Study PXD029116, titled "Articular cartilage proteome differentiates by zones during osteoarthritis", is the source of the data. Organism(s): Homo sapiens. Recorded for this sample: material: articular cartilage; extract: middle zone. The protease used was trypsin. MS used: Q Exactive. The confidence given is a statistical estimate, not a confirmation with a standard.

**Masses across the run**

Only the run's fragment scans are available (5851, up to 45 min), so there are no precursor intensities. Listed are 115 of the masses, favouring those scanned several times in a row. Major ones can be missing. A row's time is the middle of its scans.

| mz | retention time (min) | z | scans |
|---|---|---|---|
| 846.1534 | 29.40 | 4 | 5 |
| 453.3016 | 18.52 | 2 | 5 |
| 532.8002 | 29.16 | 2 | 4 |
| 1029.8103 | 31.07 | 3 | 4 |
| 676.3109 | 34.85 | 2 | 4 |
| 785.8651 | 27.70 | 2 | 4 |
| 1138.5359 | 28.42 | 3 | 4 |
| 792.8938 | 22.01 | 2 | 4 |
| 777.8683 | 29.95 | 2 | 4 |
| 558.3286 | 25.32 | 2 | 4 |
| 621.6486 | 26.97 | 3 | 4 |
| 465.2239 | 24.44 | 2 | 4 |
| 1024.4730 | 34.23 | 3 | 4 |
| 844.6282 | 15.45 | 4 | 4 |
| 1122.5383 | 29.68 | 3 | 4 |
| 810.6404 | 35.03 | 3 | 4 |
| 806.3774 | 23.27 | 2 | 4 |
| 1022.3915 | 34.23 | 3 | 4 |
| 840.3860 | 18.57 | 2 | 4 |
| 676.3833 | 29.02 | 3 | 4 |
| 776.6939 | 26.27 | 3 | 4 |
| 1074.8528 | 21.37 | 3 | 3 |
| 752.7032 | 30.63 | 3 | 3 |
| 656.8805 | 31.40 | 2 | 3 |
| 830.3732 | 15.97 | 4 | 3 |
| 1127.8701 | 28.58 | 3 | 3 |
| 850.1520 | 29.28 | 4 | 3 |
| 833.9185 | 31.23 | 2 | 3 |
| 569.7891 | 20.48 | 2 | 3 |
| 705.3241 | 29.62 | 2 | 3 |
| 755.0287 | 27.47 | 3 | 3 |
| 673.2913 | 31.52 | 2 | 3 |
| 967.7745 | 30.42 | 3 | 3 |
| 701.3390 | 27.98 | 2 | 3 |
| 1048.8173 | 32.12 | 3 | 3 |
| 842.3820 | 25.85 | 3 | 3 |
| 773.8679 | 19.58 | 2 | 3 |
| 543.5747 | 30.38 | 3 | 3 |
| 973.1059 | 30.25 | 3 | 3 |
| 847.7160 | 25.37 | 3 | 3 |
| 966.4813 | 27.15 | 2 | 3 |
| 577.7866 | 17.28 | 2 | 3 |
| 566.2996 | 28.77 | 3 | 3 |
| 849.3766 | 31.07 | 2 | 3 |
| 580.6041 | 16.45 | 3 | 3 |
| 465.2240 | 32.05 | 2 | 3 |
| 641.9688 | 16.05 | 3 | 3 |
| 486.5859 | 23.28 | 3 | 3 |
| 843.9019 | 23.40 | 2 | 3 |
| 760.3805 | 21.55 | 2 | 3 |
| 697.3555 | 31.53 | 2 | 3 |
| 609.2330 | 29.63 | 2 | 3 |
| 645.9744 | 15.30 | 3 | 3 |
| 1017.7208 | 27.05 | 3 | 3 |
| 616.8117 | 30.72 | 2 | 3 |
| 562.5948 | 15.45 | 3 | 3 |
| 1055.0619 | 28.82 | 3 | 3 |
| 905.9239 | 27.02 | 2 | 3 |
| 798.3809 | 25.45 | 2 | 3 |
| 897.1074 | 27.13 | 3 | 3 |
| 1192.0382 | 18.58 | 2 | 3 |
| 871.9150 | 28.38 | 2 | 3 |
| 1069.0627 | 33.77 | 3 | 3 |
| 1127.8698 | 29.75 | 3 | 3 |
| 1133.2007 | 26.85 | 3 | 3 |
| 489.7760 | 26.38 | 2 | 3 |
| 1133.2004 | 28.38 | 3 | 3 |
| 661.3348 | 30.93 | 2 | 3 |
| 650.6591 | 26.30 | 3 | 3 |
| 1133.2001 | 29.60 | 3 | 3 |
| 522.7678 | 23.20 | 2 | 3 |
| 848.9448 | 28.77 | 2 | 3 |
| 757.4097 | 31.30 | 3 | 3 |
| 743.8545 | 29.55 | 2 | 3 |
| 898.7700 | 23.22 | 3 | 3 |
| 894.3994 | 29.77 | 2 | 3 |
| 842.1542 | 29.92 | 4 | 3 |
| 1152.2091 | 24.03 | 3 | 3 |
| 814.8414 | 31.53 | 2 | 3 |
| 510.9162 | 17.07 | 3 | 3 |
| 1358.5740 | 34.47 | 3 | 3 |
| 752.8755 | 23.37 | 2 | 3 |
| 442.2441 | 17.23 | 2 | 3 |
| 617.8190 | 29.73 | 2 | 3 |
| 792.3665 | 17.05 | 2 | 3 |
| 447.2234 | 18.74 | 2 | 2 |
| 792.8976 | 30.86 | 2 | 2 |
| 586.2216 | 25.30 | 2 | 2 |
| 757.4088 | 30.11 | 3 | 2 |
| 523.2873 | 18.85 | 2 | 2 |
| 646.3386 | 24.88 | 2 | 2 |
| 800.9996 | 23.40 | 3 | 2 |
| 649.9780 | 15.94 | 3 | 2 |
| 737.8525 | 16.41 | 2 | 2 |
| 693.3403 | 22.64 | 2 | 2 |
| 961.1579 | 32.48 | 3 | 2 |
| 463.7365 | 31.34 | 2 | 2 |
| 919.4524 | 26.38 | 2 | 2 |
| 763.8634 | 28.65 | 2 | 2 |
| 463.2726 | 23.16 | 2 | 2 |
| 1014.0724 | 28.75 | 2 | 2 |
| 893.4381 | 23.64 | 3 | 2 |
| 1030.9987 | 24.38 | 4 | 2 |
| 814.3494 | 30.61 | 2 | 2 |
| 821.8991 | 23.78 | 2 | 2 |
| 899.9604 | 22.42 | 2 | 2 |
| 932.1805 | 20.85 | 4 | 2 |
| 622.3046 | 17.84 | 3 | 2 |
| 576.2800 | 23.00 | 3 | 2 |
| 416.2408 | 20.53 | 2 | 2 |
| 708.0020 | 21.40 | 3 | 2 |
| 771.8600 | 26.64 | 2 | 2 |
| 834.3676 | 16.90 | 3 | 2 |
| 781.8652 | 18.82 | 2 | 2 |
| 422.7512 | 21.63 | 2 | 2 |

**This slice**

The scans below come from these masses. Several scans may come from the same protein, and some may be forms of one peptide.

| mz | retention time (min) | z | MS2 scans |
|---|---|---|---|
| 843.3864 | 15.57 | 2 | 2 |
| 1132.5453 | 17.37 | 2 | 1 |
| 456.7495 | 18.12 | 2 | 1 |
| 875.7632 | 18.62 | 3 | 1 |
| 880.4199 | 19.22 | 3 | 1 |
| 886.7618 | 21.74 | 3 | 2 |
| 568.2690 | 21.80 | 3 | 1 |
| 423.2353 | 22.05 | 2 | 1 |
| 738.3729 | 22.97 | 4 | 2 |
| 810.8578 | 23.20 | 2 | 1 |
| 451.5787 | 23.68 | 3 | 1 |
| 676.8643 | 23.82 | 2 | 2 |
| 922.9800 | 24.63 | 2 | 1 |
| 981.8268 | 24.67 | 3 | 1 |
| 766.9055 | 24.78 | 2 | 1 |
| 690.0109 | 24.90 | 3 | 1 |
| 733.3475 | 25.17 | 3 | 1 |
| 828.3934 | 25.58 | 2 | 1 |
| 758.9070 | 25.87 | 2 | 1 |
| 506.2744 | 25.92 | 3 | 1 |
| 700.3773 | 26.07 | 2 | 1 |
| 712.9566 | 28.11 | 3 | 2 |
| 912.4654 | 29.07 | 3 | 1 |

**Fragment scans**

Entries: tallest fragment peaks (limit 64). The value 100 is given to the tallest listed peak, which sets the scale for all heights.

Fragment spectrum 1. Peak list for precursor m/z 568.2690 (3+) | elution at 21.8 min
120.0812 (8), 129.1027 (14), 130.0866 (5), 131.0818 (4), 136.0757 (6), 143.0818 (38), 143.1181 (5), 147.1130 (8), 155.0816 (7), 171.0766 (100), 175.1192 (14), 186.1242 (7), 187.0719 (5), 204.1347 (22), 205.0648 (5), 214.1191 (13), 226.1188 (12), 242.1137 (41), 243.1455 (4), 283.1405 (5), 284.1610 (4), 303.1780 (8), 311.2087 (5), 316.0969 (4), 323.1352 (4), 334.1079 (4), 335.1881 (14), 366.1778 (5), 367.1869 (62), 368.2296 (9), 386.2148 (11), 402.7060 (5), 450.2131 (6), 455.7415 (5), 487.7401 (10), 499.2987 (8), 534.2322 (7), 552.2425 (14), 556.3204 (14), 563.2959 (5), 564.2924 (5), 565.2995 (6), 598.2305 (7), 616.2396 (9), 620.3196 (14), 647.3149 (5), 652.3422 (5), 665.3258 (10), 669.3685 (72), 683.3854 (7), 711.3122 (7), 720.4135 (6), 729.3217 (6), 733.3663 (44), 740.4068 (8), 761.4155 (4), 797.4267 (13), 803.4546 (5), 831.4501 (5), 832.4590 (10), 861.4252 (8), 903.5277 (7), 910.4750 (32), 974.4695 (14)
Interpreted peaks: y1 175.12, b2 187.07, int(GPA) 226.12, int(P[Oxidation]GA) 242.11, int(GPAG) 283.14, int(GIP[Oxidation]) 284.16, y3 303.18, b3-H2O 316.10, b3 334.11, y7-CH4SO^2 335.19, y7^2 367.19, y4-CH4SO 386.21, y8^2 402.71, y4 450.21, y10-CH4SO^2 455.74, y10^2 487.74, y5-CH4SO 499.30, b7-CH4SO 552.24, y6-CH4SO 556.32, y5 563.30, b7-H2O 598.23, b7 616.24, y6 620.32, b8-CH4SO 665.33, y7-CH4SO 669.37, b8-H2O 711.31, b8 729.32, y7 733.37, y8-CH4SO 740.41, y9-CH4SO 797.43, y9 861.43, y10-CH4SO 910.48, y10 974.47
Suggested sequence: GEM[Oxidation]GPAGIP[Oxidation]GAP[Oxidation]GLM[Oxidation]GAR
Confidence in the match: moderate
Also possible: none

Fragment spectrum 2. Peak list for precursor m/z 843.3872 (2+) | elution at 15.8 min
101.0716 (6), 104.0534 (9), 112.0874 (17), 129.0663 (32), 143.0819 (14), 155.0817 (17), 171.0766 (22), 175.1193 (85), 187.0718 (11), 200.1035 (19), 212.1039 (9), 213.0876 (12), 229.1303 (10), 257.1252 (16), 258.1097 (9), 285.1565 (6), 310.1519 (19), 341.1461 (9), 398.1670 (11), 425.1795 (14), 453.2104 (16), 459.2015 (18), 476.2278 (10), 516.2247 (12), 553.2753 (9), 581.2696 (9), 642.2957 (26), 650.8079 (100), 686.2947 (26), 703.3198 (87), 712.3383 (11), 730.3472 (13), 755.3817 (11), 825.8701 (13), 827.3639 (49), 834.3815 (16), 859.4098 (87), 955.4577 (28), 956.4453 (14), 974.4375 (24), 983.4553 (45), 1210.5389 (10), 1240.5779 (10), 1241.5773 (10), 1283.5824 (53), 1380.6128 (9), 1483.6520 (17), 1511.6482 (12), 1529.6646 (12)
Interpreted peaks: a2 101.07, imm M 104.05, imm R-NH3 112.09, b2 129.07, int(AA) 143.08, int(P[Oxidation]G) 171.08, y1 175.12, int(GE) 187.07, b3 200.10, a4 229.13, b4 257.13, int(AGE) 258.11, int(P[Oxidation]GGP[Oxidation]) 341.15, int(P[Oxidation]GGP[Oxidation]G) 398.17, y4-NH3 459.20, y4 476.23, y5-NH3 516.22, y13-NH3^2 642.30, y13^2 650.81, y7-NH3 686.29, y7 703.32, b8 712.34, b9 827.36, p-H2O^2 834.38, y9 859.41, a11 955.46, y10 974.44, b11 983.46, b14 1210.54, y13-NH3 1283.58, b16 1380.61, a17 1483.65, b17 1511.65
Suggested sequence: GAAGEP[Oxidation]GRDGVP[Oxidation]GGP[Oxidation]GMR
Confidence in the match: moderate
Also possible: none

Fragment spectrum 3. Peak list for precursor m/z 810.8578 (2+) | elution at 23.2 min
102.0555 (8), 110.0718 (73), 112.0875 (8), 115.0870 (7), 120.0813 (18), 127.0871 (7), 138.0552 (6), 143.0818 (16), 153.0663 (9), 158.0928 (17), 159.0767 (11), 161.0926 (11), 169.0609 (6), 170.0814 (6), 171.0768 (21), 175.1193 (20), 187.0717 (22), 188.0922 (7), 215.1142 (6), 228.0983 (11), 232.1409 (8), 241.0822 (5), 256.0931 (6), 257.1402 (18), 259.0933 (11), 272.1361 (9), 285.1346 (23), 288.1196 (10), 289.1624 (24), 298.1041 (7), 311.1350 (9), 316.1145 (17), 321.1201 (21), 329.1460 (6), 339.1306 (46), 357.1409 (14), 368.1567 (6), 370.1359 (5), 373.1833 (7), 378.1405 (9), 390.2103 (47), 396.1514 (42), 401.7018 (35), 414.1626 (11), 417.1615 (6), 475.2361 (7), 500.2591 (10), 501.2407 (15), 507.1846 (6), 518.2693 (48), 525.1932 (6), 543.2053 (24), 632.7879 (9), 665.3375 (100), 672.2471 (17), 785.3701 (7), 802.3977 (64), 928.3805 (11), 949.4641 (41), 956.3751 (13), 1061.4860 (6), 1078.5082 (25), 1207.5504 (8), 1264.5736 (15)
Interpreted peaks: imm E 102.06, imm H 110.07, imm R-NH3 112.09, imm F 120.08, y1-NH3 158.09, int(TG) 159.08, b2 169.06, y1 175.12, int(GE) 187.07, y2-NH3 215.11, a3 228.10, y2 232.14, int(EE-H2O) 241.08, b3 256.09, int(FH-CO) 257.14, int(EE) 259.09, y3-NH3 272.14, int(FH) 285.13, int(TGE) 288.12, y3 289.16, int(GEE-H2O) 298.10, int(GEE) 316.11, a4 329.15, b4-H2O 339.13, b4 357.14, y4-NH3 373.18, y4 390.21, b5-H2O 396.15, y7^2 401.70, b5 414.16, int(TGEE) 417.16, y8^2 475.24, y5-H2O 500.26, y5-NH3 501.24, y5 518.27, b6-H2O 525.19, b6 543.21, y11^2 632.79, y6 665.34, b7 672.25, y7-NH3 785.37, y7 802.40, a9 928.38, y8 949.46, b9 956.38, y9-NH3 1061.49, y9 1078.51, y10 1207.55, y11 1264.57
Suggested sequence: [Gln->pyro-Glu]-QGSTGEEFHFQTGGR
Confidence in the match: very strong
Also possible: none

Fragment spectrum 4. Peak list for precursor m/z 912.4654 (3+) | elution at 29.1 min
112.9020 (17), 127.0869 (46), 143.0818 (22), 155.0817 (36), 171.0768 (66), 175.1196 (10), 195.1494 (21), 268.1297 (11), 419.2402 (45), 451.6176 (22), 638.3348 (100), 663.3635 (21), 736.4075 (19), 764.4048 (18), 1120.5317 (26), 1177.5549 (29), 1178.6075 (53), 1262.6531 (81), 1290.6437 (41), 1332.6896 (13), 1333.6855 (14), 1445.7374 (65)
Interpreted peaks: a2 127.09, int(P[Oxidation]G-CO) 143.08, b2 155.08, int(P[Oxidation]G) 171.08, y1 175.12, b3 268.13, y3 419.24, y11^2 638.33, y5 663.36, a8 736.41, b8 764.40, b12 1120.53, b13 1177.55, y10 1178.61, a14 1262.65, b14 1290.64, y12 1332.69, y12+i 1333.69, y13 1445.74
Suggested sequence: GPP[Oxidation]GRP[Oxidation]GLP[Oxidation]GADGLP[Oxidation]GPPGTM[Oxidation]LMLPFR
Confidence in the match: very weak
Also possible: GP[Oxidation]P[Oxidation]GRPGLP[Oxidation]GADGLP[Oxidation]GPP[Oxidation]GTMLMLPFR [very weak]
These differ only in where the modification sits.

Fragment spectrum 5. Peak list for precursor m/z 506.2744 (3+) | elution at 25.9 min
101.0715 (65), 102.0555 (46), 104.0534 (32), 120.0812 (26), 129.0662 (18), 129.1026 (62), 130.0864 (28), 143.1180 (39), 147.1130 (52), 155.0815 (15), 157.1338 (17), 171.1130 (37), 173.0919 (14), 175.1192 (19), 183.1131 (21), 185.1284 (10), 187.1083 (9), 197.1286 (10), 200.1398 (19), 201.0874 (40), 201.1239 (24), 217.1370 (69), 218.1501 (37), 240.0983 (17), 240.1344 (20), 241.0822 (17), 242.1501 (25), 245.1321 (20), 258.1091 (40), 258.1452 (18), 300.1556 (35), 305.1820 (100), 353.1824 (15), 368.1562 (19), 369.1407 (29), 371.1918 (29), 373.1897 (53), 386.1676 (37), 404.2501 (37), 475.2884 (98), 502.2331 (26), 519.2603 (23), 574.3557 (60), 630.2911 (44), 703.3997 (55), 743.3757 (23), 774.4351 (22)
Interpreted peaks: imm Q 101.07, imm E 102.06, imm M 104.05, y1-H2O 129.10, y1-NH3 130.09, int(VA-CO) 143.12, y1 147.11, int(LA-CO) 157.13, int(VA) 171.11, int(AE-CO) 173.09, int(LA) 185.13, int(VS) 187.11, y2-H2O 200.14, int(AE) 201.09, y2-NH3 201.12, a2 217.14, y2 218.15, int(QE-H2O) 240.10, int(AVS-H2O) 240.13, int(LQ) 242.15, b2 245.13, int(QE) 258.11, int(AVS) 258.15, int(AEV) 300.16, y3 305.18, int(LQE-H2O) 353.18, int(QEQ-H2O) 368.16, int(LQE) 371.19, b3 373.19, int(QEQ) 386.17, y4 404.25, y5 475.29, b4 502.23, y6 574.36, b5 630.29, y7 703.40, b6 743.38, y8 774.44
Suggested sequence: MLQEQLAEVAVSAK
Confidence in the match: very strong
Also possible: none

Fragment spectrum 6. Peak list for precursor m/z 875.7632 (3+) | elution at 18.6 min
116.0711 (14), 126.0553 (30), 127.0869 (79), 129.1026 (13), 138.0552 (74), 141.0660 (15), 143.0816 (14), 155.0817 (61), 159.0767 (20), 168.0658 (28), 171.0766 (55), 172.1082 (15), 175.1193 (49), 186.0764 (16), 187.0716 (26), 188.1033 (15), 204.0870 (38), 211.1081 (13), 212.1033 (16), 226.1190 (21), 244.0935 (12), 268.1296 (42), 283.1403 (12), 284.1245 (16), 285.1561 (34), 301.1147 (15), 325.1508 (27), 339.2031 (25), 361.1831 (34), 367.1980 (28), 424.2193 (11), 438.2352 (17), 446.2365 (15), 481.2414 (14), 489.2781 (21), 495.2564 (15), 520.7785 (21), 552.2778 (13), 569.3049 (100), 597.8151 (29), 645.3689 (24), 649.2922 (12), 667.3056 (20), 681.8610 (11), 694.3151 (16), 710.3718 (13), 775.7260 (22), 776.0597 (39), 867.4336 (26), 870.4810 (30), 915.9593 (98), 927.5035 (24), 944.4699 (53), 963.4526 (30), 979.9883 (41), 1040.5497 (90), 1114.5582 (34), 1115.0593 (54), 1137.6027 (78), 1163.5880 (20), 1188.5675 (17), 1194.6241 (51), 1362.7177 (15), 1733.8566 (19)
Interpreted peaks: int(GP-CO) 127.09, int(P[Oxidation]G-CO) 143.08, int(GP) 155.08, a2 159.08, int(P[Oxidation]G) 171.08, y1 175.12, b2 187.07, int(PP[Oxidation]) 211.11, int(GGP) 212.10, int(PQ) 226.12, b3 244.09, int(GPP[Oxidation]) 268.13, int(GPQ) 283.14, int(QGV) 285.16, b4 301.11, int(GGPP[Oxidation]) 325.15, y3 361.18, int(PP[Oxidation]GV) 367.20, int(PP[Oxidation]GVA) 438.24, y4 489.28, int(PP[Oxidation]GVAG) 495.26, y10^2 520.78, int(P[Oxidation]GPQGV) 552.28, y11^2 569.30, y12^2 597.82, y6 645.37, b8-H2O 649.29, b8 667.31, y14^2 681.86, y15^2 710.37, y19^2 867.43, y8 870.48, y20^2 915.96, y9 927.50, y21^2 944.47, y22^2 979.99, y10 1040.55, y25^2 1114.56, y25^2+i 1115.06, y11 1137.60, y12 1194.62, y14 1362.72, y19 1733.86
Suggested sequence: GEGGPP[Oxidation]GVAGPP[Oxidation]GGSGPAGPP[Oxidation]GPQGVKGER
Confidence in the match: moderate
Also possible: none

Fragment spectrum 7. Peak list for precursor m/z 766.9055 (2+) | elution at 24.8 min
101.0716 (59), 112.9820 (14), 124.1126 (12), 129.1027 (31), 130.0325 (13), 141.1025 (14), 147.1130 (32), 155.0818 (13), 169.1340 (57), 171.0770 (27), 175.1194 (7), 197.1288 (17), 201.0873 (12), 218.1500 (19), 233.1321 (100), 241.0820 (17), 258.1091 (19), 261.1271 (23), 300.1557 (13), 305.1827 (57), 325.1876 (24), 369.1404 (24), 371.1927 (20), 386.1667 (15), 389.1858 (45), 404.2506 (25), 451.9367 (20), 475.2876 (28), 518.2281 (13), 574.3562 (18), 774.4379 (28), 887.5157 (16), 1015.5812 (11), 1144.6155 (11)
Compared with scan 5, this peptide measures about 16.00 Da heavier. The peaks in common include scan 5's y1, y2, y3, y4, y5, y6 and y8. Moved by the same mass: scan 5's b2 to 261.13, b3 to 389.19, b4 to 518.23.
Interpreted peaks: imm Q 101.07, y1-H2O 129.10, y1 147.11, b2-CH4SO 197.13, int(AE) 201.09, y2 218.15, a2 233.13, int(QE) 258.11, b2 261.13, int(AEV) 300.16, y3 305.18, b3-CH4SO 325.19, int(LQE) 371.19, int(QEQ) 386.17, b3 389.19, y4 404.25, y5 475.29, b4 518.23, y6 574.36, y8 774.44, y9 887.52, y10 1015.58, y11 1144.62
Suggested sequence: M[Oxidation]LQEQLAEVAVSAK
Confidence in the match: very strong
Also possible: none

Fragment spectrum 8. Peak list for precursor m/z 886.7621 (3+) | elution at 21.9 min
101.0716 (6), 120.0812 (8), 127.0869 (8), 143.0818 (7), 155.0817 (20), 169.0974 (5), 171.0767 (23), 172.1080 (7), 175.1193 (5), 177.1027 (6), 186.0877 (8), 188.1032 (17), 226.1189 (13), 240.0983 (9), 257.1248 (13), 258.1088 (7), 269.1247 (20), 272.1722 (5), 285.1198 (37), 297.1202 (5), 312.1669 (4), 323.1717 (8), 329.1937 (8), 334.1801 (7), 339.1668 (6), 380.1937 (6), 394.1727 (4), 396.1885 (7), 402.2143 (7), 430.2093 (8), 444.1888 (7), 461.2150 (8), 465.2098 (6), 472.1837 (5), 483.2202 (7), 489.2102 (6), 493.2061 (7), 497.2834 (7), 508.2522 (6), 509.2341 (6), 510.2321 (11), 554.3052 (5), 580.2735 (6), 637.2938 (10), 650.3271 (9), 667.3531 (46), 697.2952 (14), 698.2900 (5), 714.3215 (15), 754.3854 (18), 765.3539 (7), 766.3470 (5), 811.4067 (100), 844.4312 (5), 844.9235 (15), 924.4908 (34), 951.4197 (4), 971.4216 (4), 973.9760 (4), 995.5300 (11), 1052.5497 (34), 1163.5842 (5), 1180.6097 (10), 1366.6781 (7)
Interpreted peaks: imm Q 101.07, imm F 120.08, int(PG-CO) 127.09, int(P[Oxidation]G-CO) 143.08, int(PG) 155.08, int(PA) 169.10, int(P[Oxidation]G) 171.08, y1 175.12, a2 177.10, int(GQ) 186.09, int(PGA) 226.12, int(P[Oxidation]GS-H2O) 240.10, int(QQ) 257.12, int(P[Oxidation]GS) 258.11, int(GNP) 269.12, y2 272.17, int(P[Oxidation]GN) 285.12, y3-NH3 312.17, int(PGPA) 323.17, y3 329.19, y7^2 334.18, int(PGAP[Oxidation]) 339.17, int(PGPAG) 380.19, int(PGAP[Oxidation]G) 396.19, a5 461.22, b5-NH3 472.18, int(PGAP[Oxidation]GS) 483.22, b5 489.21, y5 497.28, int(PGPAGQ) 508.25, int(P[Oxidation]GSPGP) 509.23, int(P[Oxidation]GNPGA) 510.23, y6 554.31, y7-NH3 650.33, y7 667.35, b8-NH3 697.30, b8 714.32, y8 754.39, y9 811.41, y19^2 844.43, y10 924.49, b11 971.42, y11 995.53, y12 1052.55, y13-NH3 1163.58, y13 1180.61
Suggested sequence: GFP[Oxidation]GNPGAP[Oxidation]GSPGPAGQQGAIGSP[Oxidation]GPAGPR
Confidence in the match: weak
Also possible: none

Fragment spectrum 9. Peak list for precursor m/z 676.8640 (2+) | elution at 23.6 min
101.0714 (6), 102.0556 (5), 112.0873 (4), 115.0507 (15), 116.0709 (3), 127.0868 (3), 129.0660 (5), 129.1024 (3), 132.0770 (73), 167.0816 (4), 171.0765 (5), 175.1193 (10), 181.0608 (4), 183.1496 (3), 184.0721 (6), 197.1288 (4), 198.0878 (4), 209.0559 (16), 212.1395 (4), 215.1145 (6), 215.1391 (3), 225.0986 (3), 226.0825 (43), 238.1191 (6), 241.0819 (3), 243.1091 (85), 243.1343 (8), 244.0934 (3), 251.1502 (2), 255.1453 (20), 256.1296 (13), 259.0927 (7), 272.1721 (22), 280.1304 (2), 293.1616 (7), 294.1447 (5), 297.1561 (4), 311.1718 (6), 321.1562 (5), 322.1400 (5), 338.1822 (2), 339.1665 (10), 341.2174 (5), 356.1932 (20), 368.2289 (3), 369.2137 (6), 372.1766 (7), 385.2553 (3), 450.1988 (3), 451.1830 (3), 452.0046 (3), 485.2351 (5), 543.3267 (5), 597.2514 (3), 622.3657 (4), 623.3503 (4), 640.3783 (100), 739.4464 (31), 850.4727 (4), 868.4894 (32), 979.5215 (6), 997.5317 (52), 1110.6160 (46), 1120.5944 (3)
Interpreted peaks: imm Q 101.07, imm E 102.06, imm R-NH3 112.09, y1 175.12, int(VP) 197.13, a2 215.11, int(LE-CO) 215.14, b2-H2O 225.10, b2-NH3 226.08, int(PSA-H2O) 238.12, int(EE-H2O) 241.08, b2 243.11, int(LE) 243.13, y2-NH3 255.15, int(PSA) 256.13, int(EE) 259.09, y2 272.17, b3-H2O 338.18, b3-NH3 339.17, b3 356.19, y3-NH3 368.23, int(PSAL) 369.21, int(LEE) 372.18, y3 385.26, b4 485.24, y5 543.33, b5-NH3 597.25, y6-H2O 622.37, y6-NH3 623.35, y6 640.38, y7 739.45, y8-H2O 850.47, y8 868.49, y9-H2O 979.52, y9 997.53, y10 1110.62
Suggested sequence: NQLEEVPSALPR
Confidence in the match: very strong
Also possible: none

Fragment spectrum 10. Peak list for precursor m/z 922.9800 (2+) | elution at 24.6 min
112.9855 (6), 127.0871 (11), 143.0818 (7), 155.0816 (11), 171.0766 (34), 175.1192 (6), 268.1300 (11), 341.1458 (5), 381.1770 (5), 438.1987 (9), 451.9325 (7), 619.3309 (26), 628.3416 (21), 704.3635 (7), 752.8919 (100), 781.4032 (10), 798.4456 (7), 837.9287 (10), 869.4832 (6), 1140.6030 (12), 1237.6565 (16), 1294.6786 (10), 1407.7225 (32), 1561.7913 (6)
Interpreted peaks: int(GP-CO) 127.09, int(P[Oxidation]G-CO) 143.08, int(GP) 155.08, int(P[Oxidation]G) 171.08, y1 175.12, int(P[Oxidation]GP) 268.13, int(P[Oxidation]GPP[Oxidation]) 381.18, int(P[Oxidation]GPP[Oxidation]G) 438.20, y13^2 619.33, y6 628.34, y15^2 704.36, y16^2 752.89, y17^2 781.40, y8 798.45, y18^2 837.93, y9 869.48, y12 1140.60, y13 1237.66, y14 1294.68, y15 1407.72, y17 1561.79
Suggested sequence: GIP[Oxidation]GPP[Oxidation]GPP[Oxidation]GTAGLPGELGR
Confidence in the match: moderate
Also possible: none

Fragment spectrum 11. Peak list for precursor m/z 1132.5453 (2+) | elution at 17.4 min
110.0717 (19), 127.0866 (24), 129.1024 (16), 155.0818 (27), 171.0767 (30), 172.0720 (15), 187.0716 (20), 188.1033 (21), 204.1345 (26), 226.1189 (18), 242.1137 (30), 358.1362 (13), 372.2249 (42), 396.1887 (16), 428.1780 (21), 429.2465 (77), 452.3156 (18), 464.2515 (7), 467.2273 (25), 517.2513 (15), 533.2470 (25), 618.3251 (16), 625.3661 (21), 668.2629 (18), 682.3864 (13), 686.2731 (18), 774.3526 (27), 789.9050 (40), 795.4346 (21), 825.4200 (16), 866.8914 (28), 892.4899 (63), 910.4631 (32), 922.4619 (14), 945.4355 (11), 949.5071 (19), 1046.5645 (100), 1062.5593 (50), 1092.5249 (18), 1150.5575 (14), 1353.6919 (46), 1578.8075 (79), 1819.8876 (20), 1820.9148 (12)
Interpreted peaks: imm H 110.07, int(PG-CO) 127.09, y1-H2O 129.10, int(PG) 155.08, int(P[Oxidation]G) 171.08, int(NG) 172.07, b2 187.07, y2 204.13, int(GAP) 226.12, int(P[Oxidation]GA) 242.11, b4 358.14, y4 372.22, int(P[Oxidation]GAPG) 396.19, y5 429.25, int(PP[Oxidation]GPV) 464.25, int(P[Oxidation]GAPGA) 467.23, int(PGAPGH) 517.25, y7 625.37, b8-H2O 668.26, y8 682.39, b8 686.27, y18^2 789.91, y9 795.43, y19^2 825.42, y10 892.49, y21^2 910.46, y11 949.51, y12 1062.56, y15 1353.69, y18 1578.81
Suggested sequence: GENGSP[Oxidation]GAPGAPGHP[Oxidation]GPP[Oxidation]GPVGPAGK
Confidence in the match: very weak
Also possible: GENGSP[Oxidation]GAPGAP[Oxidation]GHPGPP[Oxidation]GPVGPAGK [very weak]
These differ only in where the modification sits.

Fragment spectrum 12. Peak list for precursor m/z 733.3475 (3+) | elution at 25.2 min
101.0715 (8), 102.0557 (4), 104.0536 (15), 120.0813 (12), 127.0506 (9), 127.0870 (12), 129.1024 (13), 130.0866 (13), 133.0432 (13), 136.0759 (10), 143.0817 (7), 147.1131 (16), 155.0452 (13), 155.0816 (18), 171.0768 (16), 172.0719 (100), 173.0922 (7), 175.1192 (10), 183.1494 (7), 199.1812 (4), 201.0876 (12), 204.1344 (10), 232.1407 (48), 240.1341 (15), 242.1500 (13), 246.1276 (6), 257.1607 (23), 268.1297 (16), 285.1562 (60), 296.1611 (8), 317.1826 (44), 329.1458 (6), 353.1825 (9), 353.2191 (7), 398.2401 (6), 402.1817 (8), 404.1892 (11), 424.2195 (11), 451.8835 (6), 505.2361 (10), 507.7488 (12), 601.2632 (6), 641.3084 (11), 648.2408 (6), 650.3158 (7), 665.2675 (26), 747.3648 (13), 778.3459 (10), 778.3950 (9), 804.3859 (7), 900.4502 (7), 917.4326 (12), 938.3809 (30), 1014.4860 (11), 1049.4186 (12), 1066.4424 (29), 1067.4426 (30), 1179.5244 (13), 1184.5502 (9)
Interpreted peaks: a1 102.06, imm M 104.05, y1-H2O 129.10, y1-NH3 130.09, imm Y 136.08, y1 147.11, a2 173.09, b2 201.09, y2 204.13, int(ALG) 242.15, int(GPP[Oxidation]) 268.13, int(GAVG) 285.16, b3-H2O 296.16, y3 317.18, b4-H2O 353.18, b5-H2O 424.22, y10^2 507.75, int(P[Oxidation]GPP[Oxidation]GY) 601.26, y13^2 641.31, y6 650.32, y7 747.36, y8 804.39, b10 917.43, b11 1014.49, b13 1184.55
Suggested sequence: EALGAVGMMGPP[Oxidation]GPP[Oxidation]GPP[Oxidation]GYP[Oxidation]GK
Confidence in the match: very weak
Also possible: none

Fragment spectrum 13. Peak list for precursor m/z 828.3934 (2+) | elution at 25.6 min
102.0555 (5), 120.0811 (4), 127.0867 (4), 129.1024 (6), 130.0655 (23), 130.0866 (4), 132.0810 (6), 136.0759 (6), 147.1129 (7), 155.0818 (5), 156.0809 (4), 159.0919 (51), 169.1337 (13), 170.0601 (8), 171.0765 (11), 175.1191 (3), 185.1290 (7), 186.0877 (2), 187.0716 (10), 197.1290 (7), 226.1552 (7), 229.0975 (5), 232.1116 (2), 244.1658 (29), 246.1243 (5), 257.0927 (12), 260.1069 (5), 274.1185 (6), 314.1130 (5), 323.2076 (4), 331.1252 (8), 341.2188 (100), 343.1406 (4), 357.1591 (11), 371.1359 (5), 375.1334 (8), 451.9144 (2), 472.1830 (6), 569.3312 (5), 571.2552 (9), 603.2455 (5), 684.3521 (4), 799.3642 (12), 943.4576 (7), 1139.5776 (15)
Interpreted peaks: imm E 102.06, y1-H2O 129.10, y1-NH3 130.09, y1 147.11, imm W 159.09, int(PV-CO) 169.13, int(GE) 187.07, int(PV) 197.13, y2-H2O 226.16, int(VC[Carbamidomethyl]-CO) 232.11, y2 244.17, a2 246.12, int(VC[Carbamidomethyl]) 260.11, b2 274.12, y3-H2O 323.21, int(SGGE) 331.13, y3 341.22, int(PVC[Carbamidomethyl]) 357.16, int(C[Carbamidomethyl]VD) 375.13, y5 569.33, int(PVC[Carbamidomethyl]VD) 571.26, y6 684.35, y8 943.46, y10 1139.58
Suggested sequence: WSGGEPVC[Carbamidomethyl]VDIDPPK
Confidence in the match: very strong
Also possible: none

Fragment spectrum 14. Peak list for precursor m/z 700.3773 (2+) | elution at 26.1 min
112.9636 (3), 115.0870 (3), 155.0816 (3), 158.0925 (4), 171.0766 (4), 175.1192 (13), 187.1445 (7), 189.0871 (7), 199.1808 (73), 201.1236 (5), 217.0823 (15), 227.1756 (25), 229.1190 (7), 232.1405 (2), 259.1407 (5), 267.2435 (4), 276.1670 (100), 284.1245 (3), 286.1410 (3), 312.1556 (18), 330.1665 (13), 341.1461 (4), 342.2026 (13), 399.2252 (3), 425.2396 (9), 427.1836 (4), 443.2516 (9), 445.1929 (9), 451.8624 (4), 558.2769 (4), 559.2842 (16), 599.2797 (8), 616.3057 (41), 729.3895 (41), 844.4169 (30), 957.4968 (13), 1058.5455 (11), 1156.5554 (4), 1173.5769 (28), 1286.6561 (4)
Interpreted peaks: int(GP) 155.08, y1-NH3 158.09, y1 175.12, int(DT-CO) 189.09, a2 199.18, int(ID-CO) 201.12, int(DT) 217.08, b2 227.18, int(ID) 229.12, y2-NH3 259.14, y2 276.17, int(PAD) 284.12, int(DIG) 286.14, int(IDT-H2O) 312.16, int(IDT) 330.17, int(GPAD) 341.15, b3 342.20, int(LDIG) 399.23, b4-H2O 425.24, b4 443.25, int(DTLD) 445.19, y5 559.28, y6-NH3 599.28, y6 616.31, y7 729.39, y8 844.42, y9 957.50, y10 1058.55, y11-NH3 1156.56, y11 1173.58, y12 1286.66
Suggested sequence: IIDTLDIGPADTR
Confidence in the match: very strong
Also possible: none

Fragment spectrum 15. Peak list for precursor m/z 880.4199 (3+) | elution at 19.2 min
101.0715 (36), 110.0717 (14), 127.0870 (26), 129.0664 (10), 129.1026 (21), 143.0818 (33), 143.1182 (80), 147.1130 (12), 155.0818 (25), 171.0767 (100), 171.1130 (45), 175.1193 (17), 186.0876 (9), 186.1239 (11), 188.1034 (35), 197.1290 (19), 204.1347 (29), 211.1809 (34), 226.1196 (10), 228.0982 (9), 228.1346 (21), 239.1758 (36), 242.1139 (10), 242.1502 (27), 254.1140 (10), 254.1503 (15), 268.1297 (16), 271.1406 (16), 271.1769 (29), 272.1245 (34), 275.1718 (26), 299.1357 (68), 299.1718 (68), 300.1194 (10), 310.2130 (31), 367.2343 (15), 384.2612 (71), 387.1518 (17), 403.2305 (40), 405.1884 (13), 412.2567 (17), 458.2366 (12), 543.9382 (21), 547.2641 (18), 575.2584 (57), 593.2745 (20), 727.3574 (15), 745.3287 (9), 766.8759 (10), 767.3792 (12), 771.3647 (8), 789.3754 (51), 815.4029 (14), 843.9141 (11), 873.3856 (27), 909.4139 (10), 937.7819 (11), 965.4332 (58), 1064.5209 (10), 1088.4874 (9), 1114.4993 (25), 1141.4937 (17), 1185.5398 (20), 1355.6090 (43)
Interpreted peaks: imm Q 101.07, imm H 110.07, y1-H2O 129.10, a2 143.12, y1 147.11, b2 171.11, y2-H2O 186.12, y2 204.13, b3 242.15, int(P[Oxidation]GT-H2O) 254.11, int(P[Oxidation]GP) 268.13, a4 271.18, int(P[Oxidation]GT) 272.12, y3 275.17, int(P[Oxidation]GQ) 299.14, b4 299.17, int(P[Oxidation]GE) 300.12, a5 384.26, int(P[Oxidation]GTD) 387.15, y5 403.23, int(PP[Oxidation]GH) 405.19, b5 412.26, int(P[Oxidation]GPP[Oxidation]GH) 575.26, y13^2 593.27, b17-H2O^2 767.38, y9-H2O 771.36, y9 789.38, y21^2 965.43, y12 1088.49, y24^2 1114.50, y13 1185.54, y15 1355.61
Suggested sequence: GLAGLP[Oxidation]GQP[Oxidation]GPP[Oxidation]GHP[Oxidation]GPP[Oxidation]GEP[Oxidation]GTDGAAGK
Confidence in the match: very weak
Also possible: none

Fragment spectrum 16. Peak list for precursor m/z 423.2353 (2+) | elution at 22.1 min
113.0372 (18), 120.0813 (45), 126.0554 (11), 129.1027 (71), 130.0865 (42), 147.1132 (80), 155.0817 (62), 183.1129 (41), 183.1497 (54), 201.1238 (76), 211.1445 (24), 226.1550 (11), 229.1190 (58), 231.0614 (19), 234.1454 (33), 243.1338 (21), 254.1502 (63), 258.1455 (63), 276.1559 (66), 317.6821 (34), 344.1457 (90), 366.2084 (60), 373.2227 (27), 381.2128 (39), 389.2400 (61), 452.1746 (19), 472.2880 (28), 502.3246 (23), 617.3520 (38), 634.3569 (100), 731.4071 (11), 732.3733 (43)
Interpreted peaks: y1-H2O 129.10, y1-NH3 130.09, y1 147.11, a2 201.12, b2 229.12, int(DD) 231.06, int(LE) 243.13, y2-H2O 258.15, y2 276.16, b3 344.15, y3 389.24, y4 502.32, y5 617.35, y6 732.37
Suggested sequence: LDDILEK
Confidence in the match: very strong
Also possible: none

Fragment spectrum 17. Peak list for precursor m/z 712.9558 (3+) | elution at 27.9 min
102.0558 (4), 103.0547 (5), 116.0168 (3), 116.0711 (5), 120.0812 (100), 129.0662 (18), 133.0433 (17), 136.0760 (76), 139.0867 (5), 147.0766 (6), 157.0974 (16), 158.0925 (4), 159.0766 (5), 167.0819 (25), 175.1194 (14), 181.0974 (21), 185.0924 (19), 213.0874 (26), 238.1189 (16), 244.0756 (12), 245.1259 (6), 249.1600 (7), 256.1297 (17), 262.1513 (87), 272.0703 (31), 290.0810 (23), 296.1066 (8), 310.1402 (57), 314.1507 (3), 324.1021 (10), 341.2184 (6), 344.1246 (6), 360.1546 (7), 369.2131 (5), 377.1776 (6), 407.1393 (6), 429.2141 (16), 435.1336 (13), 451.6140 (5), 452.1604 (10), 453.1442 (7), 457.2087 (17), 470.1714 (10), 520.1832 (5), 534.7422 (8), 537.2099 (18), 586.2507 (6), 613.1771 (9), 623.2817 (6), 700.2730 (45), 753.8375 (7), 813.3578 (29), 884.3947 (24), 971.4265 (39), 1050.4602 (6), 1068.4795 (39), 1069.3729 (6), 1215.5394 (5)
Interpreted peaks: a1 102.06, imm F 120.08, imm C(cam) 133.04, imm Y 136.08, int(PS-CO) 157.10, y1-NH3 158.09, int(SA) 159.08, int(PS-H2O) 167.08, y1 175.12, int(PS) 185.09, int(PD) 213.09, int(PSA-H2O) 238.12, y2-NH3 245.13, int(PSA) 256.13, y2 262.15, b2-H2O 272.07, b2 290.08, int(C[Carbamidomethyl]Y-CO) 296.11, int(PPD) 310.14, int(C[Carbamidomethyl]Y) 324.10, y3-NH3 360.15, int(PSAL) 369.21, y3 377.18, b3-H2O 435.13, b3 453.14, int(PPDF) 457.21, int(C[Carbamidomethyl]PPD) 470.17, y4-NH3 520.18, y9^2 534.74, y4 537.21, b4 613.18, y5 700.27, y13-H2O^2 753.84, y6 813.36, y7 884.39, y8 971.43, y9-H2O 1050.46, y9 1068.48, b8 1069.37, y10 1215.54
Suggested sequence: EC[Carbamidomethyl]YC[Carbamidomethyl]PPDFPSALYC[Carbamidomethyl]DSR
Confidence in the match: very strong
Also possible: none

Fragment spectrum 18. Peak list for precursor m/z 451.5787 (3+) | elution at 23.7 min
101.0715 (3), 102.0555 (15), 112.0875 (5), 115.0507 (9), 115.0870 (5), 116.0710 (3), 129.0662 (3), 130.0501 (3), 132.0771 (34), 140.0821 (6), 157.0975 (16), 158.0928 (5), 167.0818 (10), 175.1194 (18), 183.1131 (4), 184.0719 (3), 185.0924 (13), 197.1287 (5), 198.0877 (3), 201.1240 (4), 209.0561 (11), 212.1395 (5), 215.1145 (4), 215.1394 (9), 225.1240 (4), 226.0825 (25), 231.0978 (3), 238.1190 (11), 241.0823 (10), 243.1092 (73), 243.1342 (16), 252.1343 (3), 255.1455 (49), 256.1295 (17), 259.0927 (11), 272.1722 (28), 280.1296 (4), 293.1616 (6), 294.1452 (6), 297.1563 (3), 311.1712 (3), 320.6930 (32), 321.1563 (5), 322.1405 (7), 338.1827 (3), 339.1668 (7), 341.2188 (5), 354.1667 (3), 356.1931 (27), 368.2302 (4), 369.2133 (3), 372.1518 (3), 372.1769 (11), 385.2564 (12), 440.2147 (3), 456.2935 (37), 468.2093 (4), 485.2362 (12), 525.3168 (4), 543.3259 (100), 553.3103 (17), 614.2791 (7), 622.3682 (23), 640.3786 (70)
Same neutral mass as scan 9, at another charge and at about the same time. Shared peaks include scan 9's b2, b3, b4, y1, y2, y3, y5 and y6.
Interpreted peaks: imm Q 101.07, imm E 102.06, imm R-NH3 112.09, int(PS-CO) 157.10, y1-NH3 158.09, int(PS-H2O) 167.08, y1 175.12, int(PS) 185.09, int(VP) 197.13, a2 215.11, int(LE-CO) 215.14, int(LE-H2O) 225.12, b2-NH3 226.08, int(EE-CO) 231.10, int(PSA-H2O) 238.12, int(EE-H2O) 241.08, b2 243.11, int(LE) 243.13, y2-NH3 255.15, int(PSA) 256.13, int(EE) 259.09, y2 272.17, y6^2 320.69, b3-H2O 338.18, b3-NH3 339.17, int(LEE-H2O) 354.17, b3 356.19, y3-NH3 368.23, int(PSAL) 369.21, int(LEE) 372.18, y3 385.26, y4 456.29, b4-NH3 468.21, b4 485.24, y5-H2O 525.32, y5 543.33, b5 614.28, y6-H2O 622.37, y6 640.38
Suggested sequence: NQLEEVPSALPR
Confidence in the match: very strong
Also possible: none

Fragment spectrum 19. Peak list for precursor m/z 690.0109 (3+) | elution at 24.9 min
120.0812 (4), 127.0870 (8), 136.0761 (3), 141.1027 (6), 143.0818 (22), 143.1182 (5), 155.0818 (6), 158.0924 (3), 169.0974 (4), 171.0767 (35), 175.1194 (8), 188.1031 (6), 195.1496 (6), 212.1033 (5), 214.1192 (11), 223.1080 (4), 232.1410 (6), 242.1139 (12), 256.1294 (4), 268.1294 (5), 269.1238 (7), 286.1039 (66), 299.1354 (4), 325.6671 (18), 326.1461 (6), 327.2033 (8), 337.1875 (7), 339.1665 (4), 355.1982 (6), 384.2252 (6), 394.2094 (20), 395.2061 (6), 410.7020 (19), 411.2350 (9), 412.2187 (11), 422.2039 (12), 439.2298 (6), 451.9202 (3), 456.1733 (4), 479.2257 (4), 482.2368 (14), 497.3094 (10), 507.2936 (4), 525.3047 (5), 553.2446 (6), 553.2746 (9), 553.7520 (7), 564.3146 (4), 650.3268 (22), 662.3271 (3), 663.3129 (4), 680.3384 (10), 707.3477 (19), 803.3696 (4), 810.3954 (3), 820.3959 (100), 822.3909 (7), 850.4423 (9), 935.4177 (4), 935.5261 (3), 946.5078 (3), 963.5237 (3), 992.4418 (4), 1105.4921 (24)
Interpreted peaks: a2 127.09, imm Y 136.08, int(PA-CO) 141.10, int(P[Oxidation]G-CO) 143.08, b2 155.08, y1-NH3 158.09, int(PA) 169.10, int(P[Oxidation]G) 171.08, y1 175.12, int(PN) 212.10, y2 232.14, int(P[Oxidation]GA) 242.11, int(PAS) 256.13, int(P[Oxidation]GP) 268.13, b3 269.12, int(P[Oxidation]GD) 286.10, y6^2 325.67, b4 326.15, int(P[Oxidation]GPA) 339.17, int(LP[Oxidation]GA) 355.20, y3 395.21, y8^2 410.70, a5 411.24, int(P[Oxidation]GAIG) 412.22, b5-NH3 422.20, b5 439.23, int(P[Oxidation]GDP[Oxidation]G) 456.17, y4 482.24, int(P[Oxidation]GAIGL) 525.30, y11^2 553.24, y5 553.27, y6 650.33, b8-H2O 662.33, b8-NH3 663.31, b8 680.34, y7 707.35, y8-NH3 803.37, y8 820.40, b10 850.44, y9 935.42, a11 935.53, b11-NH3 946.51, b11 963.52, y10 992.44, y11 1105.49
Suggested sequence: GPNGLP[Oxidation]GAIGLP[Oxidation]GDP[Oxidation]GPASYGR
Confidence in the match: moderate
Also possible: none

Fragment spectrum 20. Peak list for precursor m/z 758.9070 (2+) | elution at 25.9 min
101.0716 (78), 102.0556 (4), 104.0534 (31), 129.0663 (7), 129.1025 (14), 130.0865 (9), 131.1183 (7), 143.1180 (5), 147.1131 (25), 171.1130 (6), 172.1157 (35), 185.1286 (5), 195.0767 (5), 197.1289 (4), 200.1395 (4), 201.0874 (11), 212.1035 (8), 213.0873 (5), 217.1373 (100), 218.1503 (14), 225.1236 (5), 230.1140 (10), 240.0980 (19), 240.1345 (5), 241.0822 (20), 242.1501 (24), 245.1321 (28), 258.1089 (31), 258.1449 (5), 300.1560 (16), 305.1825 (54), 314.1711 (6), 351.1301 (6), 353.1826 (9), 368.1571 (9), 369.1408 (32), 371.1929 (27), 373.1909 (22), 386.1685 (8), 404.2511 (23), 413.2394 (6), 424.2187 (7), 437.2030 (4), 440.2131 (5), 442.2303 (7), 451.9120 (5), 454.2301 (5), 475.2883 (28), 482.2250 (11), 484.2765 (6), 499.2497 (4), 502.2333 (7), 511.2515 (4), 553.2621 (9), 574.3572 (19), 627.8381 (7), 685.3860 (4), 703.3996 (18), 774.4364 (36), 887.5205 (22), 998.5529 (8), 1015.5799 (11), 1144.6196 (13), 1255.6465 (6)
The same neutral mass as scan 5, at another charge and at about the same time. Recurring here: scan 5's y1, y2, y3, y4, y5, y6, y7 and y8.
Interpreted peaks: imm Q 101.07, imm E 102.06, imm M 104.05, y1-H2O 129.10, y1-NH3 130.09, int(VA-CO) 143.12, y1 147.11, int(VA) 171.11, int(LA) 185.13, y2-H2O 200.14, int(AE) 201.09, a2 217.14, y2 218.15, int(QE-CO) 230.11, int(QE-H2O) 240.10, int(AVS-H2O) 240.13, int(LQ) 242.15, b2 245.13, int(QE) 258.11, int(AVS) 258.14, int(AEV) 300.16, y3 305.18, int(LAE) 314.17, int(LQE-H2O) 353.18, int(QEQ-H2O) 368.16, int(LQE) 371.19, b3 373.19, int(QEQ) 386.17, y4 404.25, int(LAEV) 413.24, int(EQLA) 442.23, y5 475.29, int(LQEQ) 499.25, b4 502.23, y6 574.36, y12-H2O^2 627.84, y7-H2O 685.39, y7 703.40, y8 774.44, y9 887.52, y10-NH3 998.55, y10 1015.58, y11 1144.62, y12-NH3 1255.65
Suggested sequence: MLQEQLAEVAVSAK
Confidence in the match: very strong
Also possible: none

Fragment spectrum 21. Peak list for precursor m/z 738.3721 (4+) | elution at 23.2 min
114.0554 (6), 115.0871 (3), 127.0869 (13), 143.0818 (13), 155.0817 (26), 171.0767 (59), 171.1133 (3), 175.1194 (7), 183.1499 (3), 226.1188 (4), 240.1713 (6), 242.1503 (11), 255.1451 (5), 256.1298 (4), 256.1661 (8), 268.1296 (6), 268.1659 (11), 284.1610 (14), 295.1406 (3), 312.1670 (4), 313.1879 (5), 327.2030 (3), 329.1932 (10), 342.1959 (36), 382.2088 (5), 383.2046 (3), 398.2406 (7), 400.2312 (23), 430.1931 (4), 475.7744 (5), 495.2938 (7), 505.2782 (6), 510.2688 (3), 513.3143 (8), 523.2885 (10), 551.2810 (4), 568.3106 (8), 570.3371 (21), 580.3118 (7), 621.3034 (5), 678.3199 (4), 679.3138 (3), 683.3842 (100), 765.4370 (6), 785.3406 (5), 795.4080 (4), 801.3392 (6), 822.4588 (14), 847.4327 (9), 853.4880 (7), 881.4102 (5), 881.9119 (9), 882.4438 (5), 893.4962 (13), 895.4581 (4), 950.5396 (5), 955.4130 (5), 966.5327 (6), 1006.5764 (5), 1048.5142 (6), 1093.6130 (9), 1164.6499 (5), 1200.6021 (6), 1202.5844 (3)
Interpreted peaks: a2 127.09, int(P[Oxidation]G-CO) 143.08, b2 155.08, int(P[Oxidation]G) 171.08, int(IG) 171.11, y1 175.12, int(GPA) 226.12, int(GIA) 242.15, y2-NH3 255.15, b3 256.13, int(GPP[Oxidation]) 268.13, int(GPI) 268.17, int(P[Oxidation]GL) 284.16, b4-H2O 295.14, y3-NH3 312.17, y3 329.19, y7^2 342.20, y4-NH3 383.20, y4 400.23, int(DKGE) 430.19, a6 495.29, b6-H2O 505.28, y5 513.31, b6 523.29, y6 570.34, b7 580.31, y7 683.38, b10 847.43, y9 853.49, y10 966.53, b14 1200.60
Suggested sequence: GPTGPIGPP[Oxidation]GPAGQP[Oxidation]GDKGEGGAP[Oxidation]GLP[Oxidation]GIAGPR
Confidence in the match: very weak
Also possible: GPTGPIGPP[Oxidation]GP[Oxidation]AGQP[Oxidation]GDKGEGGAPGLP[Oxidation]GIAGPR [very weak]
These differ only in where the modification sits.

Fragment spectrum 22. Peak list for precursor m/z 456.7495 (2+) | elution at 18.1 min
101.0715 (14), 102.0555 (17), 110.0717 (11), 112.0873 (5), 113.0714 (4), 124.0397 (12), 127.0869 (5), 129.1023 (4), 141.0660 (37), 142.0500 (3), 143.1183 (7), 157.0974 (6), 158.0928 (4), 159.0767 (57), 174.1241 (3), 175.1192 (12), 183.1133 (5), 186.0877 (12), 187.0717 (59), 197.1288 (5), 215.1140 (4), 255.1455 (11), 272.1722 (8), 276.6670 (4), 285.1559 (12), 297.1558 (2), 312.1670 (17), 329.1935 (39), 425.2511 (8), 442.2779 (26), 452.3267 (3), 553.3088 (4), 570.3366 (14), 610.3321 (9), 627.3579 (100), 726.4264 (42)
Interpreted peaks: imm Q 101.07, imm E 102.06, imm R-NH3 112.09, int(VG-CO) 129.10, int(VG) 157.10, y1-NH3 158.09, a2 159.08, y1 175.12, int(GQ) 186.09, b2 187.07, y2-NH3 255.15, y2 272.17, int(VGQ) 285.16, y3-NH3 312.17, y3 329.19, y4-NH3 425.25, y4 442.28, y5-NH3 553.31, y5 570.34, y6-NH3 610.33, y6 627.36, y7 726.43
Suggested sequence: GEVGQIGPR
Confidence in the match: very strong
Also possible: none

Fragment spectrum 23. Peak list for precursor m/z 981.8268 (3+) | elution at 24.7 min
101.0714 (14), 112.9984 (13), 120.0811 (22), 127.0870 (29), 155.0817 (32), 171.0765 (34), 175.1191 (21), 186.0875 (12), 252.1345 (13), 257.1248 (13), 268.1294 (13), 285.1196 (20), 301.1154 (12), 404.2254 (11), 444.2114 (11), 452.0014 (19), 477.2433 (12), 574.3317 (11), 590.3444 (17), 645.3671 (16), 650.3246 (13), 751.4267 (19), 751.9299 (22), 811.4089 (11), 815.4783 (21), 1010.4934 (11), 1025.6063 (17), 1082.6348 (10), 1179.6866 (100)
Interpreted peaks: imm Q 101.07, int(GP-CO) 127.09, int(GP) 155.08, int(P[Oxidation]G) 171.08, y1 175.12, int(GQ) 186.09, int(PGP) 252.13, int(AGQ) 257.12, int(GPP[Oxidation]) 268.13, b4 301.12, y4 404.23, y6 574.33, y13^2 590.34, y7 645.37, y9 815.48, y11 1025.61, y12 1082.63, y13 1179.69
Suggested sequence: GDAGQP[Oxidation]GEKGSP[Oxidation]GAQGPP[Oxidation]GAPGPLGIAGITGAR
Confidence in the match: very weak
Also possible: none

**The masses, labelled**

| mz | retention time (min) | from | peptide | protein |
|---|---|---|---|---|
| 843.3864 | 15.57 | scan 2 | GAAGEP[Oxidation]GRDGVP[Oxidation]GGP[Oxidation]GMR (uncertain) | COL3A1, if the peptide is right |
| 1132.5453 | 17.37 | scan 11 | GENGSP[Oxidation]GAPGAPGHP[Oxidation]GPP[Oxidation]GPVGPAGK (only a guess) | COL3A1, if the peptide is right |
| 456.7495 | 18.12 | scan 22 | GEVGQIGPR | COL11A1 |
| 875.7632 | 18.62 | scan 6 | GEGGPP[Oxidation]GVAGPP[Oxidation]GGSGPAGPP[Oxidation]GPQGVKGER (uncertain) | COL3A1, if the peptide is right |
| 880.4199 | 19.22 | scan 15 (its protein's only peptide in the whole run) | GLAGLP[Oxidation]GQP[Oxidation]GPP[Oxidation]GHP[Oxidation]GPP[Oxidation]GEP[Oxidation]GTDGAAGK (only a guess) | COL16A1, if the peptide is right (rests on one peptide) |
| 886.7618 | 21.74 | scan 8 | GFP[Oxidation]GNPGAP[Oxidation]GSPGPAGQQGAIGSP[Oxidation]GPAGPR (only a guess) | COL3A1, if the peptide is right |
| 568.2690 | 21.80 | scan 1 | GEM[Oxidation]GPAGIP[Oxidation]GAP[Oxidation]GLM[Oxidation]GAR (uncertain) | COL3A1, if the peptide is right |
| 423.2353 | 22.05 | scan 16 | LDDILEK | MATN3 (or a close relative) |
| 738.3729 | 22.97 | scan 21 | GPTGPIGPP[Oxidation]GPAGQP[Oxidation]GDKGEGGAP[Oxidation]GLP[Oxidation]GIAGPR (only a guess) | COL3A1, if the peptide is right |
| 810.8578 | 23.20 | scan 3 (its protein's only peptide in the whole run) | [Gln->pyro-Glu]-QGSTGEEFHFQTGGR | FGFBP2 (rests on one peptide) |
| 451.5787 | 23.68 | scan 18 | NQLEEVPSALPR | PRELP |
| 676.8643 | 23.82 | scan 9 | NQLEEVPSALPR | PRELP |
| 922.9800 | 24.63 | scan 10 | GIP[Oxidation]GPP[Oxidation]GPP[Oxidation]GTAGLPGELGR (uncertain) | COL9A1, if the peptide is right |
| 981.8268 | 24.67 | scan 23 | GDAGQP[Oxidation]GEKGSP[Oxidation]GAQGPP[Oxidation]GAPGPLGIAGITGAR (only a guess) | COL3A1, if the peptide is right |
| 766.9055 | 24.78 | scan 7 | M[Oxidation]LQEQLAEVAVSAK | COL9A2 |
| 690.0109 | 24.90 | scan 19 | GPNGLP[Oxidation]GAIGLP[Oxidation]GDP[Oxidation]GPASYGR (uncertain) | COL9A1, if the peptide is right |
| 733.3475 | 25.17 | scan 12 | EALGAVGMMGPP[Oxidation]GPP[Oxidation]GPP[Oxidation]GYP[Oxidation]GK (only a guess) | COL9A2, if the peptide is right |
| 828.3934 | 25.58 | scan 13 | WSGGEPVC[Carbamidomethyl]VDIDPPK | SRPX2 |
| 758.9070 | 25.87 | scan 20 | MLQEQLAEVAVSAK | COL9A2 |
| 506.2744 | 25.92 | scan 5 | MLQEQLAEVAVSAK | COL9A2 |
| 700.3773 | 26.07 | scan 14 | IIDTLDIGPADTR | MATN3 |
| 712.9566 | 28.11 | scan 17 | EC[Carbamidomethyl]YC[Carbamidomethyl]PPDFPSALYC[Carbamidomethyl]DSR | PRELP |
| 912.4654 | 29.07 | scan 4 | GPP[Oxidation]GRP[Oxidation]GLP[Oxidation]GADGLP[Oxidation]GPPGTM[Oxidation]LMLPFR (only a guess) | COL11A1 (or a close relative), if the peptide is right |

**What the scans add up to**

- Scans 9, 17 and 18: 2 peptides of Prolargin (PRELP, P51888). These scans cover residues 76-92 and 160-171 of its 382 residues.
- Scans 14 and 16: 2 peptides of Matrilin-3 (MATN3, O15232). These scans cover residues 109-121 and 469-475 of its 486 residues. 1 of the peptides could also come from a close relative.